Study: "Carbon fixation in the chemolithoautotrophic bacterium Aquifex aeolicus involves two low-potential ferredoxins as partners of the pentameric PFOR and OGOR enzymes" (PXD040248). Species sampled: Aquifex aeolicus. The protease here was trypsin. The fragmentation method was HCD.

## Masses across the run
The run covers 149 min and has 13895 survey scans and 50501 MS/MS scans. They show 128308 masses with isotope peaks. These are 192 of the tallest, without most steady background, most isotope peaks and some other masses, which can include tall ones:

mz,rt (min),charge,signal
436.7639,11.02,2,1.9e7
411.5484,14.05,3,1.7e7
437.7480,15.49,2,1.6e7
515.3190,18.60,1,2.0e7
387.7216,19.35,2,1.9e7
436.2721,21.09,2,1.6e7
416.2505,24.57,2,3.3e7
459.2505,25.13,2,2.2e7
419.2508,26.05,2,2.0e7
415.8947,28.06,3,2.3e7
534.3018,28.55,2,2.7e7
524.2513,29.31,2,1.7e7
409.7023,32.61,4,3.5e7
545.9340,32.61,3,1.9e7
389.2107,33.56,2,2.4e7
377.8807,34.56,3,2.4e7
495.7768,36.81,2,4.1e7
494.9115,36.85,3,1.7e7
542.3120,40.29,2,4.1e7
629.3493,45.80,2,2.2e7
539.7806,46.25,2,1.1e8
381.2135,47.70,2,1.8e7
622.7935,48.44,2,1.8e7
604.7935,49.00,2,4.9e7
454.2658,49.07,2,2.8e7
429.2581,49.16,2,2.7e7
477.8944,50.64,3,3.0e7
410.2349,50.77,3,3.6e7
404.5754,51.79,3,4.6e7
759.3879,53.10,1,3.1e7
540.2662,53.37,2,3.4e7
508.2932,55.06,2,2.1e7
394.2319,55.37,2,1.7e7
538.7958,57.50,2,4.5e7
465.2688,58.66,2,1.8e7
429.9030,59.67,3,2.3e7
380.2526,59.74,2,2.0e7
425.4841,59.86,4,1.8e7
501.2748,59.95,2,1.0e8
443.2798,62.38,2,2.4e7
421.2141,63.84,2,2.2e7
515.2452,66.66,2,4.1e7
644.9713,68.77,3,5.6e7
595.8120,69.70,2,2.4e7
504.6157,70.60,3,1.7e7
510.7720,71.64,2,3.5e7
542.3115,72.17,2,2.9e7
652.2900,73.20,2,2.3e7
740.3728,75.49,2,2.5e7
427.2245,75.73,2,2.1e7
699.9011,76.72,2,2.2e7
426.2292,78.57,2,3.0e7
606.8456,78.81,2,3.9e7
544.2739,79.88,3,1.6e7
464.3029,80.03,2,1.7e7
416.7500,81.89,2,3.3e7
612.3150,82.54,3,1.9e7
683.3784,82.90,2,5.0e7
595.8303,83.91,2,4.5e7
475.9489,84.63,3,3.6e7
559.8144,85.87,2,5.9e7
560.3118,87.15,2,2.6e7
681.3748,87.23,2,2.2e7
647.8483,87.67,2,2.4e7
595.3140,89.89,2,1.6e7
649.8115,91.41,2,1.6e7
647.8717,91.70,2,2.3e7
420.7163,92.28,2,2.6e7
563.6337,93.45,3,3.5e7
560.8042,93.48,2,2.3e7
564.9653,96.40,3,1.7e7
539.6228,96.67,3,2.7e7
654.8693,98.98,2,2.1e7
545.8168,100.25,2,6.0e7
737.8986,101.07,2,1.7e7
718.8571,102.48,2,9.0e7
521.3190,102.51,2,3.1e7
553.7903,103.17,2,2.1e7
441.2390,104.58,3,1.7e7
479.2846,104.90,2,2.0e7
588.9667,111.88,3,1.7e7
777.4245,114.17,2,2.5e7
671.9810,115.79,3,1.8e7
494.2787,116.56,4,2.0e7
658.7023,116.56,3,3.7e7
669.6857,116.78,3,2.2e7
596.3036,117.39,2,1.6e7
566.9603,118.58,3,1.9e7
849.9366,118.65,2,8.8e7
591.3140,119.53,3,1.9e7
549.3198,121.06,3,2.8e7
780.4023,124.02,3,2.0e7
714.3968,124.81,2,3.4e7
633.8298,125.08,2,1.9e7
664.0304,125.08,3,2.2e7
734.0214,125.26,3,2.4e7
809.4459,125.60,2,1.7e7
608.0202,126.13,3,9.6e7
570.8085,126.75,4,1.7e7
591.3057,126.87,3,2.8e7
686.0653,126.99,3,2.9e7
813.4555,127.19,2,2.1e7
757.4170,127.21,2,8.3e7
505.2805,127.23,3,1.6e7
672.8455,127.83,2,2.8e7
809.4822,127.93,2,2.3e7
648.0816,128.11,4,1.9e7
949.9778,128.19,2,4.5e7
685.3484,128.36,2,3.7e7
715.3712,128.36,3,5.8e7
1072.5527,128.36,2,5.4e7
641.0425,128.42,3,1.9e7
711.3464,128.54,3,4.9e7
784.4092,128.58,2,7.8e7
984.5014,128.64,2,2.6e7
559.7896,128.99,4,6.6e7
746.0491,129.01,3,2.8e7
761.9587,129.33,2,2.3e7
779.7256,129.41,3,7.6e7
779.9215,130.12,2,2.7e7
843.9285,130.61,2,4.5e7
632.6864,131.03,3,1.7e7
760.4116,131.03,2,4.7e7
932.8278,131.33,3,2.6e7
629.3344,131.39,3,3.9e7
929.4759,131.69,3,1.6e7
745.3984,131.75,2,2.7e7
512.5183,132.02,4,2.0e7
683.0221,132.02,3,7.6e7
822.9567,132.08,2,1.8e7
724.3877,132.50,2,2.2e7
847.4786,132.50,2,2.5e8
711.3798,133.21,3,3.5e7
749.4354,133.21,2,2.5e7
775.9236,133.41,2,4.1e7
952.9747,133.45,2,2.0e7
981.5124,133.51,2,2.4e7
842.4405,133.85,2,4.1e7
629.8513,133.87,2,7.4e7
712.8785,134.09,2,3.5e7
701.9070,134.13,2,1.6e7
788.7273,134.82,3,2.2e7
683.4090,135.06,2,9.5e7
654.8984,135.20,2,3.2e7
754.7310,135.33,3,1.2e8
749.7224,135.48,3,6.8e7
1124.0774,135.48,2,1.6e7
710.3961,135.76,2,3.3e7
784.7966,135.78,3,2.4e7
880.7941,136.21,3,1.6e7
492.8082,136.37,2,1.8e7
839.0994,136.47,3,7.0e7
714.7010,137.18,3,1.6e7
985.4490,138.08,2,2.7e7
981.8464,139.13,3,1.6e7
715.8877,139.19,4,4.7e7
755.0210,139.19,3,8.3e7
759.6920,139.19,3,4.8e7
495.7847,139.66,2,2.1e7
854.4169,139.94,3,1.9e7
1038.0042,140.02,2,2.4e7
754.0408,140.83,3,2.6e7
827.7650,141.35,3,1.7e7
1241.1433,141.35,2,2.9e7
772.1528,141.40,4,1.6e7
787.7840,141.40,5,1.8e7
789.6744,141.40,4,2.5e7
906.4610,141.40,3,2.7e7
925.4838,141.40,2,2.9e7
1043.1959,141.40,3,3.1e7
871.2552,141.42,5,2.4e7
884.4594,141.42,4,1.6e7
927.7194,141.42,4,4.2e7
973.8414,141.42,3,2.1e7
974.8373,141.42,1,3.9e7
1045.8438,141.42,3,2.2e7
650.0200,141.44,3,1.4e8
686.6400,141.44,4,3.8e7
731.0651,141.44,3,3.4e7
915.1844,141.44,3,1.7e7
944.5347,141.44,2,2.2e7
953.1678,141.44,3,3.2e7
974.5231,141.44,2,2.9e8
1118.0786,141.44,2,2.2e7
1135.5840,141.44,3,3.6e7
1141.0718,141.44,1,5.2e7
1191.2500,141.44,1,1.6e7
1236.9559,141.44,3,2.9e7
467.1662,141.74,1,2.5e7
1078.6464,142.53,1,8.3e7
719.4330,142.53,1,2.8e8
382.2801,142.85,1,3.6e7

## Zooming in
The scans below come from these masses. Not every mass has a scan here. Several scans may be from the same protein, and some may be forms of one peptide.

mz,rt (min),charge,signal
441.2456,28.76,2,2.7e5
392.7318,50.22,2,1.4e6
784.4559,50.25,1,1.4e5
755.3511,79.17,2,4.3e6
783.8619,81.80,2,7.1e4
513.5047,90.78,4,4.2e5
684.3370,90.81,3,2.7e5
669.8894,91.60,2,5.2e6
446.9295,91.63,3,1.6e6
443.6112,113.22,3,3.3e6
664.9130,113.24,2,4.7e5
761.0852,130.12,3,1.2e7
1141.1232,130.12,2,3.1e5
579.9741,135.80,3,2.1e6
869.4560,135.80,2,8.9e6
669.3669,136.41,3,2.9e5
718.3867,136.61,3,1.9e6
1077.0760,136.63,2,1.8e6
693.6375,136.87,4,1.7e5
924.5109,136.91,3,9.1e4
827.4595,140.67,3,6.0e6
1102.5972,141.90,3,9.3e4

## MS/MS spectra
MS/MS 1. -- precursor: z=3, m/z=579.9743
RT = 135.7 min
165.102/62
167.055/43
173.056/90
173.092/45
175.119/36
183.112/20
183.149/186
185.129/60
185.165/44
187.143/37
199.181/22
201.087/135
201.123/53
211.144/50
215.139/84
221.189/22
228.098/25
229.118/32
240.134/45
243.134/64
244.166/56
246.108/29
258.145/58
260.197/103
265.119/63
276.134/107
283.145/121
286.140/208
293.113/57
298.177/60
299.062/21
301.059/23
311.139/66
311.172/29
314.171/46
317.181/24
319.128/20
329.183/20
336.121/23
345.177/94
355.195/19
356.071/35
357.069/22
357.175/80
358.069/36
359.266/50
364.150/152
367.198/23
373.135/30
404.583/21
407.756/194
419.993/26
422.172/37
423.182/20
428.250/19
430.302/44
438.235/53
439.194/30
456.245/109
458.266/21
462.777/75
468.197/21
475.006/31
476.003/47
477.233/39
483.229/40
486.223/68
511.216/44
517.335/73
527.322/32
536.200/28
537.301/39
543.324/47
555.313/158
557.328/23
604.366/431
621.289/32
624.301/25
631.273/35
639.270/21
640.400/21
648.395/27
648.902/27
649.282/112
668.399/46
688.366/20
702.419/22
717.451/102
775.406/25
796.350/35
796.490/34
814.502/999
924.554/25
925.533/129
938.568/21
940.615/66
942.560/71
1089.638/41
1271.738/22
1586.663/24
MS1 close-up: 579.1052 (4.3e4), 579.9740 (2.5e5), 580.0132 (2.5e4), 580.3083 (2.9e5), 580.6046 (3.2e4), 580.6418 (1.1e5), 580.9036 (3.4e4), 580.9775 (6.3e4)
Peak identities: y2 at 260.197; y3 at 359.266; y4 at 430.302; y5 at 517.335; y6 at 604.366; y7 at 717.451; y8 at 814.502; y8++ at 407.756; y9 at 942.560; y10 at 1089.638; b2 at 173.056; b3 at 286.140; b4 at 357.175; b5 at 486.223; b6 at 649.282; b7 at 796.350; y8-H2O at 796.490; y9-H2O at 924.554; y9-NH3 at 925.533; y9-H2O++ at 462.777; b6-H2O at 631.273; a3 at 258.145; a4 at 329.183; a6 at 621.289; AE-CO internal at 173.092; IS-H2O internal at 183.112; PI-CO internal at 183.149; IA internal at 185.129; AE internal at 201.087; IS internal at 201.123; PI internal at 211.144; SSA-H2O internal at 228.098; DI internal at 229.118; SSA internal at 246.108; EY-CO internal at 265.119; FQ internal at 276.134; YF-CO internal at 283.145; EY internal at 293.113; PIS internal at 298.177; YF internal at 311.139; IAE internal at 314.171; SSAV internal at 345.177; AEY internal at 364.150; YFQ internal at 439.194; PISSA internal at 456.245; IAEY internal at 477.233; AEYF internal at 511.216; PISSAV internal at 555.313
Potential peptides:
  GDIAEYFQPISSAVLK - 0.99
From: D-3-phosphoglycerate dehydrogenase (serA, O67741)

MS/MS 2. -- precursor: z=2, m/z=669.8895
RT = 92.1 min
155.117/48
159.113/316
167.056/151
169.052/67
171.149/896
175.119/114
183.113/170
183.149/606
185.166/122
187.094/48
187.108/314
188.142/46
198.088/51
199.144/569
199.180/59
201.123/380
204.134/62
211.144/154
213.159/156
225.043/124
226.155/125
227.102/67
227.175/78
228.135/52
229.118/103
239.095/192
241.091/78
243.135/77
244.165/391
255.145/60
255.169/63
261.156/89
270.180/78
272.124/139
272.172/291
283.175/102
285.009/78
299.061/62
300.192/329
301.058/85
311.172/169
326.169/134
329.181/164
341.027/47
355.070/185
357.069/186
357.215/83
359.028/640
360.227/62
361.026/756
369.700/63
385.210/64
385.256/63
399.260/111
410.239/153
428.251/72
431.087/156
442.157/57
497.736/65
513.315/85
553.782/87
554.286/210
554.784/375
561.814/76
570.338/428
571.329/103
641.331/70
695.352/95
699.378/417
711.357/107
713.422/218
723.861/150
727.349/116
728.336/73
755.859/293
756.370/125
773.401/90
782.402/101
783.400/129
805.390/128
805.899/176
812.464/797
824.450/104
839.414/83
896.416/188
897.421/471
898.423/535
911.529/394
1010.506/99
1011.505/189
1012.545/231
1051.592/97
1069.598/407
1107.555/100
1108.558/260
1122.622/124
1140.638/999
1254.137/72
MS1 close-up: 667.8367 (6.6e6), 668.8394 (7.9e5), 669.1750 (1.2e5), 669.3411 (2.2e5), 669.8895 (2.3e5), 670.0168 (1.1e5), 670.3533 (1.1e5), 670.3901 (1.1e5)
Peak identities: y1 at 175.119; y2 at 272.172; y3 at 385.256; y4 at 513.315; y5 at 570.338; y6 at 699.378; y7 at 812.464; y8 at 911.529; y10 at 1069.598; y11 at 1140.638; b2 at 199.144; b3 at 270.180; b5 at 428.251; y2-NH3 at 255.145; y10-H2O at 1051.592; y11-H2O at 1122.622; y11-H2O++ at 561.814; b5-H2O at 410.239; a2 at 171.149; VAG internal at 228.135; VAGT internal at 329.181
Potential peptides:
  VVAGTVLEGQIPR - 0.99
From: D-3-phosphoglycerate dehydrogenase (serA, O67741)

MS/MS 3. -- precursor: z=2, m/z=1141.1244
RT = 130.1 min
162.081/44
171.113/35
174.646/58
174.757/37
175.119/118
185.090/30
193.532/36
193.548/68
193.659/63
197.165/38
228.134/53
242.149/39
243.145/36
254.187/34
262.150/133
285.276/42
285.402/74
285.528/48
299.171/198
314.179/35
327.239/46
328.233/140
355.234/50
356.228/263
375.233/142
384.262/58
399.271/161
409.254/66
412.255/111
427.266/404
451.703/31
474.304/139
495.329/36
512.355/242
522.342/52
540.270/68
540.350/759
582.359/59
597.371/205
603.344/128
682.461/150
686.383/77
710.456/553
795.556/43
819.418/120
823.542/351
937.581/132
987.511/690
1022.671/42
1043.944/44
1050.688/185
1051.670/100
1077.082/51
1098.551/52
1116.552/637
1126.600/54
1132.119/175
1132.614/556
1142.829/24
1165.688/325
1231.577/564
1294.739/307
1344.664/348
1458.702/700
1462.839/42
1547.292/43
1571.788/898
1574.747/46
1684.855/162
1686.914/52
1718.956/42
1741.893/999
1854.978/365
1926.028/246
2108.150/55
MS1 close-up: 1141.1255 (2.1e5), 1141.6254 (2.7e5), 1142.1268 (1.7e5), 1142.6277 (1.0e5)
Peak identities: y1 at 175.119; y2 at 262.150; y3 at 375.233; y4 at 474.304; y5 at 603.344; y7 at 819.418; y9 at 987.511; y10 at 1116.552; y11 at 1231.577; y12 at 1344.664; y13 at 1458.702; y14 at 1571.788; y15 at 1684.855; y16 at 1741.893; y17 at 1854.978; y18 at 1926.028; y21++ at 1077.082; b3 at 243.145; b4 at 356.228; b5 at 427.266; b6 at 540.350; b7 at 597.371; b8 at 710.456; b9 at 823.542; b10 at 937.581; b12 at 1165.688; b13 at 1294.739; b15 at 1462.839; y10-H2O at 1098.551; b5-H2O at 409.254; b6-H2O at 522.342; a4 at 328.233; a5 at 399.271; a6 at 512.355; a8 at 682.461; p-H2O++ at 1132.119; p-NH3++ at 1132.614; GI internal at 171.113; LN internal at 228.134; GIA internal at 242.149; GGIA internal at 299.171; GIAI internal at 355.234
Potential peptides:
  KGGIAIGILNLDEPASEEVLSR - 0.99
From: D-3-phosphoglycerate dehydrogenase (serA, O67741)

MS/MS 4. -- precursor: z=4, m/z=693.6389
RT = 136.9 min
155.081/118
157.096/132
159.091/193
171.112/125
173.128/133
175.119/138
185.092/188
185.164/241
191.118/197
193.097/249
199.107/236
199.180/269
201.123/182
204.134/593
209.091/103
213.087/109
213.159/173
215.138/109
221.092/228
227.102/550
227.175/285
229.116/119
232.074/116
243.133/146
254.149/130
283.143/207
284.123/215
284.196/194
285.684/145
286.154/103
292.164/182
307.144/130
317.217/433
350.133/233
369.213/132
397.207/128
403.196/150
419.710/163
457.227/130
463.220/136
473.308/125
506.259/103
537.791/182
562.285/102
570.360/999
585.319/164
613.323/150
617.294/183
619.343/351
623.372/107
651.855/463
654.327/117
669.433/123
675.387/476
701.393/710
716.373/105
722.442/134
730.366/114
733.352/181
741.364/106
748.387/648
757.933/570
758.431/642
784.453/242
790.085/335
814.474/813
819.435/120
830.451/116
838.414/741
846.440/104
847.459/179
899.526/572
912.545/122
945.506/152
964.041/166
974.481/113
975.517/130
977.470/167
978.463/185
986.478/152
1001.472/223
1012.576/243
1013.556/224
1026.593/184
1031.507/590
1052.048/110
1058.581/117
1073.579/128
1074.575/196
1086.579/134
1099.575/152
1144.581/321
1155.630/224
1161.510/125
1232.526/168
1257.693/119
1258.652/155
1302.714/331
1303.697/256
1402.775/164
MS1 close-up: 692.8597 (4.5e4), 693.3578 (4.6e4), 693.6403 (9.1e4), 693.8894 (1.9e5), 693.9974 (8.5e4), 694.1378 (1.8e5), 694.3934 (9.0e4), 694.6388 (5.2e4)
Peak identities: y2 at 204.134; y3 at 317.217; y5 at 473.308; y6 at 570.360; y6++ at 285.684; y7 at 669.433; y8 at 784.453; y9 at 912.545; y10 at 1026.593; y11 at 1155.630; y12 at 1302.714; y12++ at 651.855; y13++ at 701.393; y14++ at 757.933; y15++ at 814.474; y17++ at 899.526; y18++ at 964.041; y19++ at 1012.576; y19+++ at 675.387; b2 at 292.164; b4 at 506.259; b5 at 619.343; b6 at 748.387; b8 at 974.481; b9 at 1031.507; b10 at 1144.581; b18++ at 1052.048; b6-H2O at 730.366; PG internal at 155.081; GV internal at 157.096; GI internal at 171.112; LV-CO internal at 185.164; EP-CO internal at 199.107; IL-CO internal at 199.180; DI-CO internal at 201.123; EP-H2O internal at 209.091; LV internal at 213.159; IE-CO internal at 215.138; EP internal at 227.102; IL internal at 227.175; DI internal at 229.116; IE internal at 243.133; VPG internal at 254.149; PEG internal at 284.123; GIL internal at 284.196; PEGI internal at 397.207; VDIE internal at 457.227; PEGILL internal at 623.372; y14++ isotope at 758.431
Potential peptides:
  YKVDIEPEGILLVFENKDVPGVIGK - 0.99
From: D-3-phosphoglycerate dehydrogenase (serA, O67741)

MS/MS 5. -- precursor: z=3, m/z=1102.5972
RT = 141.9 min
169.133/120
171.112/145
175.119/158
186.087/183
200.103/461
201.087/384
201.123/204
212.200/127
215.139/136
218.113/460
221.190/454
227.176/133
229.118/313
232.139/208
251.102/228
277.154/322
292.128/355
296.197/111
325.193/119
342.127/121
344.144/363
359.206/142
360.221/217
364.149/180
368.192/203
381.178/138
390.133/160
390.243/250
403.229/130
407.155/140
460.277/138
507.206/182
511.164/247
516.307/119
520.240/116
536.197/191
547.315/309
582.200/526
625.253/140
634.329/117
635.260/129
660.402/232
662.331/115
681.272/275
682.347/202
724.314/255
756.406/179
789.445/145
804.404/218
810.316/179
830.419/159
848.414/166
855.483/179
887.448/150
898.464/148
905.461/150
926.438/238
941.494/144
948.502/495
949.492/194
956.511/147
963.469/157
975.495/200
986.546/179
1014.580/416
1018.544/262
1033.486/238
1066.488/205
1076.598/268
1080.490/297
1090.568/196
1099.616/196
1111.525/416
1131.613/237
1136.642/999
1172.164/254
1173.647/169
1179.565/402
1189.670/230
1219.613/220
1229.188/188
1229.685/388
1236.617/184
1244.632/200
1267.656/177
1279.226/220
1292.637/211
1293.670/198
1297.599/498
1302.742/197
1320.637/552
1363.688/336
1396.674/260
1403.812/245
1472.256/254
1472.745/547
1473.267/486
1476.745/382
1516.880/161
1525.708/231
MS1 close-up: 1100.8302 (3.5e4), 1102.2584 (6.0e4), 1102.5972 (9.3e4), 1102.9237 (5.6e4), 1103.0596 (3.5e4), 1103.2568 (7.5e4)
Peak identities: y4 at 460.277; y8 at 948.502; y9 at 1076.598; y10 at 1189.670; y11 at 1302.742; y12 at 1403.812; y13 at 1516.880; y18++ at 1014.580; y20++ at 1136.642; y21++ at 1172.164; y22++ at 1229.188; b2 at 186.087; b8 at 848.414; b10 at 1033.486; b4-H2O at 368.192; y22++ isotope at 1229.685
Potential peptides:
  GQTVEYAVNAPFPDLSVLTLIKPYLDLAEK selected as M+1 - 0.90
From: D-3-phosphoglycerate dehydrogenase (serA, O67741)

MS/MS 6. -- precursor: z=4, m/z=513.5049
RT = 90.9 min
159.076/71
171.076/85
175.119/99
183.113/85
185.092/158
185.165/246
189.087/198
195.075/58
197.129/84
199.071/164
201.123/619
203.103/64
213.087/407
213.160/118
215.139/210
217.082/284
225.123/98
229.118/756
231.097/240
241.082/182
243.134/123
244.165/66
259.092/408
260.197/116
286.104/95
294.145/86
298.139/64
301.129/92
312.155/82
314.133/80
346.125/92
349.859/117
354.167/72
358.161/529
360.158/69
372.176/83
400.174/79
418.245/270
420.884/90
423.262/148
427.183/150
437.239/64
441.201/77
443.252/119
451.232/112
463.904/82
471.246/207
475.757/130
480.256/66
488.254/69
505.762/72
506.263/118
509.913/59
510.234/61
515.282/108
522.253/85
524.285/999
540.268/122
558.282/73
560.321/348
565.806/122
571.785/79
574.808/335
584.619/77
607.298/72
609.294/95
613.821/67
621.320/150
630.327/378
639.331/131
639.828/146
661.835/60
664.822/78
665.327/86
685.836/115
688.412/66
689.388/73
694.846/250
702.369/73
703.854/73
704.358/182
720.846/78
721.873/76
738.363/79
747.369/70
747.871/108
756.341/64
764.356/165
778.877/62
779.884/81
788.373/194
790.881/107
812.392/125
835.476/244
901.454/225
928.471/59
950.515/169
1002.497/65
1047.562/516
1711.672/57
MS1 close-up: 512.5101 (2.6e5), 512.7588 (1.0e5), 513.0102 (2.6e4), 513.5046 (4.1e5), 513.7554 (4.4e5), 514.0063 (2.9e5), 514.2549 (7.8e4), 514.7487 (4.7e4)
Peak identities: y2 at 260.197; y3 at 423.262; y4 at 560.321; y5 at 688.412; y6 at 835.476; y6++ at 418.245; y7 at 950.515; y7++ at 475.757; y8 at 1047.562; y8++ at 524.285; y8+++ at 349.859; y9++ at 574.808; y10++ at 639.331; y11++ at 703.854; y12++ at 747.369; y13++ at 790.881; b2 at 229.118; b3 at 358.161; b4 at 471.246; b5 at 558.282; y8-H2O++ at 515.282; y9-H2O++ at 565.806; y10-H2O++ at 630.327; y11-H2O++ at 694.846; y12-H2O++ at 738.363; b5-H2O at 540.268; b7-H2O at 756.341; a2 at 201.123; a4 at 443.252; PD-CO internal at 185.092; SE-CO internal at 189.087; SE-H2O internal at 199.071; ET-CO internal at 203.103; PD internal at 213.087; EL-CO internal at 215.139; SE internal at 217.082; EL-H2O internal at 225.123; ET internal at 231.097; EE-H2O internal at 241.082; EL internal at 243.134; EE internal at 259.092; HY internal at 301.129; TPD internal at 314.133; SEE internal at 346.125; EEL-H2O internal at 354.167; PDF internal at 360.158; EEL internal at 372.176; PDFK internal at 488.254; PDFKHY internal at 788.373; y10++ isotope at 639.828; y12++ isotope at 747.871
Potential peptides:
  VEELSSEETPDFKHYIK - 0.99
From: D-3-phosphoglycerate dehydrogenase (serA, O67741)

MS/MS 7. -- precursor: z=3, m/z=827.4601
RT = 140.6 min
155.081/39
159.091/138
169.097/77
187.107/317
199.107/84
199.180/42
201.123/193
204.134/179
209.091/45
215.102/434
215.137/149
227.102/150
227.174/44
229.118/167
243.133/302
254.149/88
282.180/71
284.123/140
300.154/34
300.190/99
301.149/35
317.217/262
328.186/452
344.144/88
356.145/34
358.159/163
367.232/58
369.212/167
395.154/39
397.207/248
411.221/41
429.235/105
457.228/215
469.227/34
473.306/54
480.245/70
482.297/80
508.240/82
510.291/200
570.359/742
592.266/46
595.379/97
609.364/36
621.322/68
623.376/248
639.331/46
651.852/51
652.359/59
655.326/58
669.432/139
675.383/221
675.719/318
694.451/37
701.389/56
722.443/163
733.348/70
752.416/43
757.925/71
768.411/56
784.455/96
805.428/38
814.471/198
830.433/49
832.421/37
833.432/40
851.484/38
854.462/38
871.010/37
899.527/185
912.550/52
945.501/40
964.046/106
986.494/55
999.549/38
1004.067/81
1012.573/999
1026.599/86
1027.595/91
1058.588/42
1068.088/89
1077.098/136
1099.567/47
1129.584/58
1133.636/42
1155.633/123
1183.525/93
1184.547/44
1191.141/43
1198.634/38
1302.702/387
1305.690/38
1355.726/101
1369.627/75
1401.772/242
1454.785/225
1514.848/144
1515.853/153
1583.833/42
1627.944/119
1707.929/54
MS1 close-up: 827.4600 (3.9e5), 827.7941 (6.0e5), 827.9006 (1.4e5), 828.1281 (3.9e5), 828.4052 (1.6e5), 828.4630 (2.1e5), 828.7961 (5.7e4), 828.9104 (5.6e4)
Relative to scan 4, the neutral mass is about 291.17 Da lighter. Shared peaks include that scan's y12, y12++, y13++, y14++, y15++, y17++, y18++ and y19++. Moved by the same mass: that scan's b6 to 457.228 (b4 here).
Peak identities: y2 at 204.134; y3 at 317.217; y5 at 473.306; y6 at 570.359; y7 at 669.432; y8 at 784.455; y9 at 912.550; y10 at 1026.599; y11 at 1155.633; y12 at 1302.702; y12++ at 651.852; y13 at 1401.772; y13++ at 701.389; y14 at 1514.848; y14++ at 757.925; y15 at 1627.944; y15++ at 814.471; y16++ at 871.010; y17++ at 899.527; y18++ at 964.046; y19++ at 1012.573; y20++ at 1077.098; y21++ at 1133.636; y22++ at 1191.141; b2 at 215.102; b3 at 328.186; b4 at 457.228; b13 at 1454.785; y19-NH3++ at 1004.067; y20-H2O++ at 1068.088; a2 at 187.107; a3 at 300.190; a4 at 429.235; PG internal at 155.081; EP-CO internal at 199.107; IL-CO internal at 199.180; DI-CO internal at 201.123; EP-H2O internal at 209.091; IE-CO internal at 215.137; EP internal at 227.102; IL internal at 227.174; DI internal at 229.118; IE internal at 243.133; VPG internal at 254.149; PEG internal at 284.123; EGI internal at 300.154; EPE internal at 356.145; DIE internal at 358.159; PGVI internal at 367.232; PEGI internal at 397.207; IEPE internal at 469.227; PEGIL internal at 510.291; PEGILL internal at 623.376; y12++ isotope at 652.359; y10 isotope at 1027.595; y14 isotope at 1515.853
Potential peptides:
  VDIEPEGILLVFENKDVPGVIGK - 0.99
From: D-3-phosphoglycerate dehydrogenase (serA, O67741)

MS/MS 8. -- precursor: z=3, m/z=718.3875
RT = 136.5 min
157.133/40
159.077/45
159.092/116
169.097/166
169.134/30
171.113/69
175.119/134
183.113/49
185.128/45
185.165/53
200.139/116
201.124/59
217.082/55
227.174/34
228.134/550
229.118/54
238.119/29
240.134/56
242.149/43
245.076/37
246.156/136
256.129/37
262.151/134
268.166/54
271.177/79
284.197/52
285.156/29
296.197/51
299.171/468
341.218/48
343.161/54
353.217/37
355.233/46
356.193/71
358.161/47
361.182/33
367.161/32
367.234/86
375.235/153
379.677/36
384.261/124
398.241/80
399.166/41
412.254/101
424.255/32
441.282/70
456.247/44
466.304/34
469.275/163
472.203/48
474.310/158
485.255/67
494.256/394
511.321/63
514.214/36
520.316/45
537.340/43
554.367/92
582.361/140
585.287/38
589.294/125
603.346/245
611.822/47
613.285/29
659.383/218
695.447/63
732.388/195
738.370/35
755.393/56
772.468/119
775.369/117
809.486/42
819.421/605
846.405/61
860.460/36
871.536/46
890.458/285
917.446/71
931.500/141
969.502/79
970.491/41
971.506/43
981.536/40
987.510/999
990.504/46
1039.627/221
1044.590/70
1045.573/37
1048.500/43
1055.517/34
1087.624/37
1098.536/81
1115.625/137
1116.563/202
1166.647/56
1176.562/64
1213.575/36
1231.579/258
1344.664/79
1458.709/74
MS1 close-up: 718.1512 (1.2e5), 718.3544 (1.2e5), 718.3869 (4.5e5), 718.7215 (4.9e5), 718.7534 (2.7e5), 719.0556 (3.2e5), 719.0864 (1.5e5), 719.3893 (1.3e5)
Relative to scan 3, this peptide measures about 128.09 Da lighter. The peaks in common include that scan's y2, y3, y5, y7, y9, y11, y12 and y13. Moved by the same mass: that scan's b4 to 228.134 (b3 here), b5 to 299.171 (b4 here), b6 to 412.254 (b5 here), b7 to 469.275 (b6 here), b8 to 582.361 (b7 here).
Peak identities: y1 at 175.119; y2 at 262.151; y3 at 375.235; y5 at 603.346; y6 at 732.388; y7 at 819.421; y8 at 890.458; y9 at 987.510; y9++ at 494.256; y11 at 1231.579; y12 at 1344.664; y13 at 1458.709; b3 at 228.134; b4 at 299.171; b5 at 412.254; b6 at 469.275; b7 at 582.361; b8 at 695.447; b9 at 809.486; b12 at 1166.647; y9-H2O at 969.502; y9-NH3 at 970.491; y9-H2O++ at 485.255; y10-H2O at 1098.536; y11-H2O at 1213.575; a3 at 200.139; a4 at 271.177; a5 at 384.261; a6 at 441.282; a7 at 554.367; IA-CO internal at 157.133; AS internal at 159.077; PA internal at 169.097; GI internal at 171.113; LS-H2O internal at 183.113; IA internal at 185.128; LS internal at 201.124; SE internal at 217.082; IL internal at 227.174; LD internal at 229.118; PAS-H2O internal at 238.119; GIA internal at 242.149; DE internal at 245.076; PAS internal at 256.129; IGI internal at 284.197; ILN internal at 341.218; NLD internal at 343.161; GIAI internal at 355.233; LDE internal at 358.161; GILN internal at 398.241; LNLD internal at 456.247; NLDE internal at 472.203; PASEE internal at 514.214; PASEEV internal at 613.285
Potential peptides:
  GGIAIGILNLDEPASEEVLSR - 0.99
From: D-3-phosphoglycerate dehydrogenase (serA, O67741)
Likely also present: ERLFGSLGALAPAVLGGASIVR (3+, m/z 718.75): y7 at 659.383; y8 at 772.468; b8 at 860.460; y9 at 871.536; b9 at 931.500; y11 at 1039.627; b10 at 1044.590; b11 at 1115.625

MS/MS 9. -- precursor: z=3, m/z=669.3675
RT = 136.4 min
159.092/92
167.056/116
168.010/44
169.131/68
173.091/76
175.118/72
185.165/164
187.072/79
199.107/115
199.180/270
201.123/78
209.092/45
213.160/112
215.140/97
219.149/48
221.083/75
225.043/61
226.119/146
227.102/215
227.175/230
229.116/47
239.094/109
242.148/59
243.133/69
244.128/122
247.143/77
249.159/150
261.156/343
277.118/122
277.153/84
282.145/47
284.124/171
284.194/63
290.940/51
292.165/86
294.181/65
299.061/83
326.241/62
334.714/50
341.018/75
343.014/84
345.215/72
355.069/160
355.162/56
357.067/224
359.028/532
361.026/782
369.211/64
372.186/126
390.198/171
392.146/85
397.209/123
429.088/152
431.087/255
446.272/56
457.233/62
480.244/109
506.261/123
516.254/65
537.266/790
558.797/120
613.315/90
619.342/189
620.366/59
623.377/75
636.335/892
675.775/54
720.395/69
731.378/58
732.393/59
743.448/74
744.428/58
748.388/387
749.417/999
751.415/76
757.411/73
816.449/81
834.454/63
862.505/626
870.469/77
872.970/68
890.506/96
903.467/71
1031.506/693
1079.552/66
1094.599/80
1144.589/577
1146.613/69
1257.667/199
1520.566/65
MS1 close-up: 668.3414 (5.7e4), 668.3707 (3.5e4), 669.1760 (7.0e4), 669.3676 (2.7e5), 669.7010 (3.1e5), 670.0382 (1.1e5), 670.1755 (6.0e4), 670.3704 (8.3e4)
Against scan 4, this peptide measures about 765.45 Da lighter. Shared peaks include scan 4's b2, b4, b5, b6, b9 and b10. Moved by the same mass: scan 4's y12 to 537.266 (y4 here).
Peak identities: y2 at 261.156; y3 at 390.198; y4 at 537.266; y5 at 636.335; y6 at 749.417; y7 at 862.505; b2 at 292.165; b4 at 506.261; b5 at 619.342; b6 at 748.388; b9 at 1031.506; b9++ at 516.254; b10 at 1144.589; b11 at 1257.667; y2-NH3 at 244.128; y3-H2O at 372.186; y6-NH3 at 732.393; a6 at 720.395; LV-CO internal at 185.165; EG internal at 187.072; EP-CO internal at 199.107; IL-CO internal at 199.180; DI-CO internal at 201.123; EP-H2O internal at 209.092; LV internal at 213.160; IE-CO internal at 215.140; VF-CO internal at 219.149; EP internal at 227.102; IL internal at 227.175; DI internal at 229.116; IE internal at 243.133; VF internal at 247.143; FE internal at 277.118; PEG internal at 284.124; GIL internal at 284.194; LLV internal at 326.241; PEGI internal at 397.209; PEGILL internal at 623.377
Potential peptides:
  YKVDIEPEGILLVFENK - 0.99
From: D-3-phosphoglycerate dehydrogenase (serA, O67741)

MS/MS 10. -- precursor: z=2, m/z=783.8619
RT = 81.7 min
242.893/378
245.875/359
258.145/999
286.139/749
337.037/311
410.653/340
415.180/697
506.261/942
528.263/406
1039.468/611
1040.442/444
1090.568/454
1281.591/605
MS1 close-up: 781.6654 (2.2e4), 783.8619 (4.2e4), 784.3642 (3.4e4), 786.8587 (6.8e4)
Peak identities: y4 at 506.261; y9 at 1039.468; y11 at 1281.591; b2 at 286.139; b3 at 415.180; b4 at 528.263; a2 at 258.145
Potential peptides:
  (cam)-VEELSSEETPDFK - 0.35
From: D-3-phosphoglycerate dehydrogenase (serA, O67741), if the peptide is right

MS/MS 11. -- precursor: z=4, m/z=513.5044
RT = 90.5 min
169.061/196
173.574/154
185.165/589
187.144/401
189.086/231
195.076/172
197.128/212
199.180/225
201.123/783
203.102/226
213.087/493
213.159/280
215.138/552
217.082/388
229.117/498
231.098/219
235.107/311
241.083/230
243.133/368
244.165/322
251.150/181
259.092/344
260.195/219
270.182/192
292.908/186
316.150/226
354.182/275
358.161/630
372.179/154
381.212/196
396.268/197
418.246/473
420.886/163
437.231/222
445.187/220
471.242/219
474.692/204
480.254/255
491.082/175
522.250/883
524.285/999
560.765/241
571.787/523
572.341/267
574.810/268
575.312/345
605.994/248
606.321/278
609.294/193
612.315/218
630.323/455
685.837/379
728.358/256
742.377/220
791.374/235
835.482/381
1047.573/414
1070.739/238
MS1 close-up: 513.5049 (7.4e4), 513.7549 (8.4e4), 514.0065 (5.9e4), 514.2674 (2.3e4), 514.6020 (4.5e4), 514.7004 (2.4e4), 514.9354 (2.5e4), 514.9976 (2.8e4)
The same precursor as scan 6 and at about the same time. Shared peaks include that scan's b3, b4, y2, y6, y6++, y8, y8++ and y9++.
Peak identities: y2 at 260.195; y6 at 835.482; y6++ at 418.246; y8 at 1047.573; y8++ at 524.285; y9++ at 574.810; b2 at 229.117; b3 at 358.161; b4 at 471.242; y10-H2O++ at 630.323; a2 at 201.123; EEL internal at 372.179; y9++ isotope at 575.312
Potential peptides:
  VEELSSEETPDFKHYIK - 0.90
From: D-3-phosphoglycerate dehydrogenase (serA, O67741)

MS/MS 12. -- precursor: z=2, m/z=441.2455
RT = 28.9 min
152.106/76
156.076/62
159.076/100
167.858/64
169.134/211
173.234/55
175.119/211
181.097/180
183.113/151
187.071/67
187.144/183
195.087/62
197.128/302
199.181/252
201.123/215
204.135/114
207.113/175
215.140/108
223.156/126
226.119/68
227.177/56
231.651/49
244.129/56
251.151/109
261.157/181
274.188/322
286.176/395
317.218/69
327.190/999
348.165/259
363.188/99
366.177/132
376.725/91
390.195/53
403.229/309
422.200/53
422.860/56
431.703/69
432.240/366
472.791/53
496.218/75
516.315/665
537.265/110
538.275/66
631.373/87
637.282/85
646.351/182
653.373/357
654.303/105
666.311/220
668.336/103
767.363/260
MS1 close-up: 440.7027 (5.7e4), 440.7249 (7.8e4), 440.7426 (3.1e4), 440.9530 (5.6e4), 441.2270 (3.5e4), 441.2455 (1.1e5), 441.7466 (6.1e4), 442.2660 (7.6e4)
Peak identities: y1 at 175.119; y2 at 274.188; y3 at 403.229; y4 at 516.315; y5 at 653.373; y5++ at 327.190; y6++ at 376.725; b3 at 366.177; b3-H2O at 348.165; a2 at 201.123; p-H2O++ at 432.240; HI-CO internal at 223.156; HI internal at 251.151
Potential peptides:
  EVHIEVR - 0.99
From: D-3-phosphoglycerate dehydrogenase (serA, O67741)

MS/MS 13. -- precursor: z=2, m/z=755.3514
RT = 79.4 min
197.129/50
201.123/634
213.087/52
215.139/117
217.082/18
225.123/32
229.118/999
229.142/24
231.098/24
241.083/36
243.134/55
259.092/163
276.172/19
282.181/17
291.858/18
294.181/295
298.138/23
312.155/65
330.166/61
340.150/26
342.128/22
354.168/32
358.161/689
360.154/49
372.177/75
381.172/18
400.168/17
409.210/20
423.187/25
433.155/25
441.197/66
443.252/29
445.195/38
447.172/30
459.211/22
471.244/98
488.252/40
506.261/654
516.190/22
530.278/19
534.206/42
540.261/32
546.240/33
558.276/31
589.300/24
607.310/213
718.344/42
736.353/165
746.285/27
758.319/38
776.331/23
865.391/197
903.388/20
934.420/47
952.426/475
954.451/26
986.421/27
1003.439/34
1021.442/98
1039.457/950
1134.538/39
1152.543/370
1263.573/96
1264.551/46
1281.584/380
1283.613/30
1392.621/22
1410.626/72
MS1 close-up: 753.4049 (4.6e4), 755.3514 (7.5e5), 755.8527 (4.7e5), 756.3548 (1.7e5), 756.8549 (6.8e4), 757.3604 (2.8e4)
Relative to scan 11, the neutral mass is about 541.30 Da lighter. Recurring here: scan 11's b2, b3 and b4. Shifted by that mass: that scan's y6 to 294.181 (y2 here), y8 to 506.261 (y4 here).
Peak identities: y2 at 294.181; y3 at 409.210; y4 at 506.261; y5 at 607.310; y6 at 736.353; y7 at 865.391; y8 at 952.426; y9 at 1039.457; y10 at 1152.543; y11 at 1281.584; y12 at 1410.626; b2 at 229.118; b3 at 358.161; b4 at 471.244; b5 at 558.276; b8 at 903.388; y2-H2O at 276.172; y4-H2O at 488.252; y5-H2O at 589.300; y6-H2O at 718.344; y8-H2O at 934.420; y9-H2O at 1021.442; y10-H2O at 1134.538; y11-H2O at 1263.573; y11-NH3 at 1264.551; y12-H2O at 1392.621; b3-H2O at 340.150; b5-H2O at 540.261; a2 at 201.123; a3 at 330.166; a4 at 443.252; PD internal at 213.087; EL-CO internal at 215.139; SE internal at 217.082; EL-H2O internal at 225.123; ET internal at 231.098; EE-H2O internal at 241.083; EL internal at 243.134; EE internal at 259.092; EEL-H2O internal at 354.168; PDF internal at 360.154; EEL internal at 372.177; SSEE internal at 433.155; SEET internal at 447.172; EELS internal at 459.211
Potential peptides:
  VEELSSEETPDFK - 0.99
From: D-3-phosphoglycerate dehydrogenase (serA, O67741)

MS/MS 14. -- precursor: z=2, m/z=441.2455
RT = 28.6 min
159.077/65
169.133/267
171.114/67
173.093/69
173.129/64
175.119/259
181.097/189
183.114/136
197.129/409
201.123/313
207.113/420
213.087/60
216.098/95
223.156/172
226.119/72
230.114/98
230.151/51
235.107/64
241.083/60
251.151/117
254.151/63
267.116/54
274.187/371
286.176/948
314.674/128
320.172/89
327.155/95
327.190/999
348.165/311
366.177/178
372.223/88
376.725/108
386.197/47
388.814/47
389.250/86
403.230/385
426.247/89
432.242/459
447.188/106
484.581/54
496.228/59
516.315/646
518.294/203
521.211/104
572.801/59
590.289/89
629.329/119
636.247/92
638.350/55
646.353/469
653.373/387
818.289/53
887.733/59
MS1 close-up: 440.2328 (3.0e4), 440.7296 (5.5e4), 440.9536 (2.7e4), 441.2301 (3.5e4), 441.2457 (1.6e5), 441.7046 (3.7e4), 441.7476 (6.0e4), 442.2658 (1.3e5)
The same precursor as scan 12 and at about the same time. Shared peaks include scan 12's b3, y1, y2, y3, y4, y5, y5++ and y6++.
Peak identities: y1 at 175.119; y2 at 274.187; y3 at 403.230; y4 at 516.315; y5 at 653.373; y5++ at 327.190; y6++ at 376.725; b3 at 366.177; b3-H2O at 348.165; b5-H2O at 590.289; a2 at 201.123; p-H2O++ at 432.242; HI-CO internal at 223.156; HI internal at 251.151
Potential peptides:
  EVHIEVR - 0.99
From: D-3-phosphoglycerate dehydrogenase (serA, O67741)

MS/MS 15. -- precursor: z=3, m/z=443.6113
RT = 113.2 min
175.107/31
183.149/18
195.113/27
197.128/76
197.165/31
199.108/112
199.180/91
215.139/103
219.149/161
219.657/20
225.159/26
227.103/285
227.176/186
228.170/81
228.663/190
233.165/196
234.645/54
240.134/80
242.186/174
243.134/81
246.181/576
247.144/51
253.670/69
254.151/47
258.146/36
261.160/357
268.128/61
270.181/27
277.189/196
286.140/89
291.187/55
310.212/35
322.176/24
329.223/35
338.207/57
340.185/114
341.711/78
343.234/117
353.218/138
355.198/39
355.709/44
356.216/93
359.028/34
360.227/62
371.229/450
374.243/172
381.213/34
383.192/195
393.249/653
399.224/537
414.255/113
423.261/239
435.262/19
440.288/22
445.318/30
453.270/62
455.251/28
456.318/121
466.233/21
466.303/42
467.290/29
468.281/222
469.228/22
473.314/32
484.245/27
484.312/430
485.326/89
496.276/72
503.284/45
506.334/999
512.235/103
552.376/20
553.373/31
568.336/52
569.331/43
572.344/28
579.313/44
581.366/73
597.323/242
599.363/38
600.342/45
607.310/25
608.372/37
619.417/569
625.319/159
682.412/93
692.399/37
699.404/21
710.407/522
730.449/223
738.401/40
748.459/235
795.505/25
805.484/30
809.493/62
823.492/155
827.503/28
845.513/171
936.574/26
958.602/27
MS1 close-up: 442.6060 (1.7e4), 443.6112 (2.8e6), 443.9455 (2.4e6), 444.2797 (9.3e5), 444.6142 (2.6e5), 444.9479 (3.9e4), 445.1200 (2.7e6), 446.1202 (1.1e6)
Peak identities: y2 at 246.181; y3 at 393.249; y3++ at 197.128; y4 at 506.334; y4++ at 253.670; y5 at 619.417; y5++ at 310.212; y6 at 748.459; y7 at 845.513; y7++ at 423.261; y8 at 958.602; y10++ at 608.372; b2 at 242.186; b3 at 371.229; b4 at 484.312; b5 at 581.366; b5++ at 291.187; b6 at 710.407; b6++ at 355.709; b7 at 823.492; b8 at 936.574; y2-H2O at 228.170; y6-H2O at 730.449; y7-H2O at 827.503; y7-H2O++ at 414.255; y10-H2O++ at 599.363; b2-NH3 at 225.159; b3-H2O at 353.218; b4-H2O at 466.303; b4-NH3 at 467.290; b6-H2O at 692.399; b7-H2O at 805.484; a3 at 343.234; a4 at 456.318; a5 at 553.373; a6 at 682.412; PE-CO internal at 199.108; IL-CO internal at 199.180; EI-CO internal at 215.139; FV-CO internal at 219.149; PE internal at 227.103; IL internal at 227.176; LF-CO internal at 233.165; KE-H2O internal at 240.134; EI internal at 243.134; FV internal at 247.144; KE internal at 258.146; LF internal at 261.160; EIP-H2O internal at 322.176; EIL-H2O internal at 338.207; EIP internal at 340.185; EIL internal at 356.216; LFV internal at 360.227; ILF internal at 374.243; IPEI internal at 453.270; KEIP internal at 468.281; EIPE internal at 469.228; ILFV internal at 473.314; EILF internal at 503.284; PEILF internal at 600.342; PEILFV internal at 699.404
Potential peptides:
  IKEIPEILFVK - 0.99
From: D-3-phosphoglycerate dehydrogenase (serA, O67741)

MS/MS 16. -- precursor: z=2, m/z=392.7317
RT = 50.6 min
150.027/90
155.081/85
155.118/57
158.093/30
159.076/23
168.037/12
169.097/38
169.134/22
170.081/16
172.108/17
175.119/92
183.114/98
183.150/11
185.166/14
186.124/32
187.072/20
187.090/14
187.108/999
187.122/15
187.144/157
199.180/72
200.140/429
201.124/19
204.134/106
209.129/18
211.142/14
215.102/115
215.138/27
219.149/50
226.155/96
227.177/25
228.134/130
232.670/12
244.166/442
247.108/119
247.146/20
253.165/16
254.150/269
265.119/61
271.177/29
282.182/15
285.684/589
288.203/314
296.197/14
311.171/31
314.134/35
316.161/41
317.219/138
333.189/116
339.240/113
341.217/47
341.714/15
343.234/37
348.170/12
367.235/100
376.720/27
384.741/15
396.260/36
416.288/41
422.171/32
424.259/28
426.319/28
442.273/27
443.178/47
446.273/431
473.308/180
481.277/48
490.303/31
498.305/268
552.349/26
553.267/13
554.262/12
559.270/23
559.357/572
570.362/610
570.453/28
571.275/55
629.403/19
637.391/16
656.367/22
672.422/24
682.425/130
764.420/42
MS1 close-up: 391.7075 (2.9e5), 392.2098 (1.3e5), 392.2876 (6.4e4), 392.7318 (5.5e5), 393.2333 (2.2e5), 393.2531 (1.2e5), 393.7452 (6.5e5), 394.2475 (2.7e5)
Relative to scan 7, this peptide measures about 1695.91 Da lighter. Recurring here: scan 7's y2, y3, y5 and y6. Moved by the same mass, divided by the ion's charge: that scan's y21++ to 285.684 (y6++ here).
Peak identities: y2 at 204.134; y3 at 317.219; y4 at 416.288; y5 at 473.308; y6 at 570.362; y6++ at 285.684; b2 at 215.102; y2-H2O at 186.124; a2 at 187.108; VPG internal at 254.150; PGVI internal at 367.235; PGVIG internal at 424.259
Potential peptides:
  DVPGVIGK - 0.99
From: D-3-phosphoglycerate dehydrogenase (serA, O67741)

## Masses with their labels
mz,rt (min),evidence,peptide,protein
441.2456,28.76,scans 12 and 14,EVHIEVR,serA
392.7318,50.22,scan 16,DVPGVIGK,serA
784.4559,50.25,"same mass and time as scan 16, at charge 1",DVPGVIGK,serA
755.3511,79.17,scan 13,VEELSSEETPDFK,serA
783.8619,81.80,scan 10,(cam)-VEELSSEETPDFK (only a guess),"serA, if the peptide is right"
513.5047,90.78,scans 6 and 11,VEELSSEETPDFKHYIK,serA
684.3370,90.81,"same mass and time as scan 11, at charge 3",VEELSSEETPDFKHYIK,serA
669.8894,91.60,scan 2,VVAGTVLEGQIPR,serA
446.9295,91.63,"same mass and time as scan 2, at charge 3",VVAGTVLEGQIPR,serA
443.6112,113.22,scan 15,IKEIPEILFVK,serA
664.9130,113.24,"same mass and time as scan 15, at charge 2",IKEIPEILFVK,serA
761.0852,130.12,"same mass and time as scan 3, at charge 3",KGGIAIGILNLDEPASEEVLSR,serA
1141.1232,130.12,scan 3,KGGIAIGILNLDEPASEEVLSR,serA
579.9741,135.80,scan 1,GDIAEYFQPISSAVLK,serA
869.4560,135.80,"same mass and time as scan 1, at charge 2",GDIAEYFQPISSAVLK,serA
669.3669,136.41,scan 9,YKVDIEPEGILLVFENK,serA
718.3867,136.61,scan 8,GGIAIGILNLDEPASEEVLSR,serA
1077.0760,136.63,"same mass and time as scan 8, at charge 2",GGIAIGILNLDEPASEEVLSR,serA
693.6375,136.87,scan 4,YKVDIEPEGILLVFENKDVPGVIGK,serA
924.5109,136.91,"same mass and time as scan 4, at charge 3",YKVDIEPEGILLVFENKDVPGVIGK,serA
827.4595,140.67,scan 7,VDIEPEGILLVFENKDVPGVIGK,serA
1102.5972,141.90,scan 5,GQTVEYAVNAPFPDLSVLTLIKPYLDLAEK selected as M+1,serA

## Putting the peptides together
- Scans 1, 2, 3, 4, 5, 6, 7, 8, 9, 11, 12, 13, 14, 15 and 16: 13 peptides of D-3-phosphoglycerate dehydrogenase (serA, O67741). These scans cover residues 312-341, 356-378, 405-421, 432-444, 451-475 and 497-529 of its 533 residues. Scan 10 may belong here too.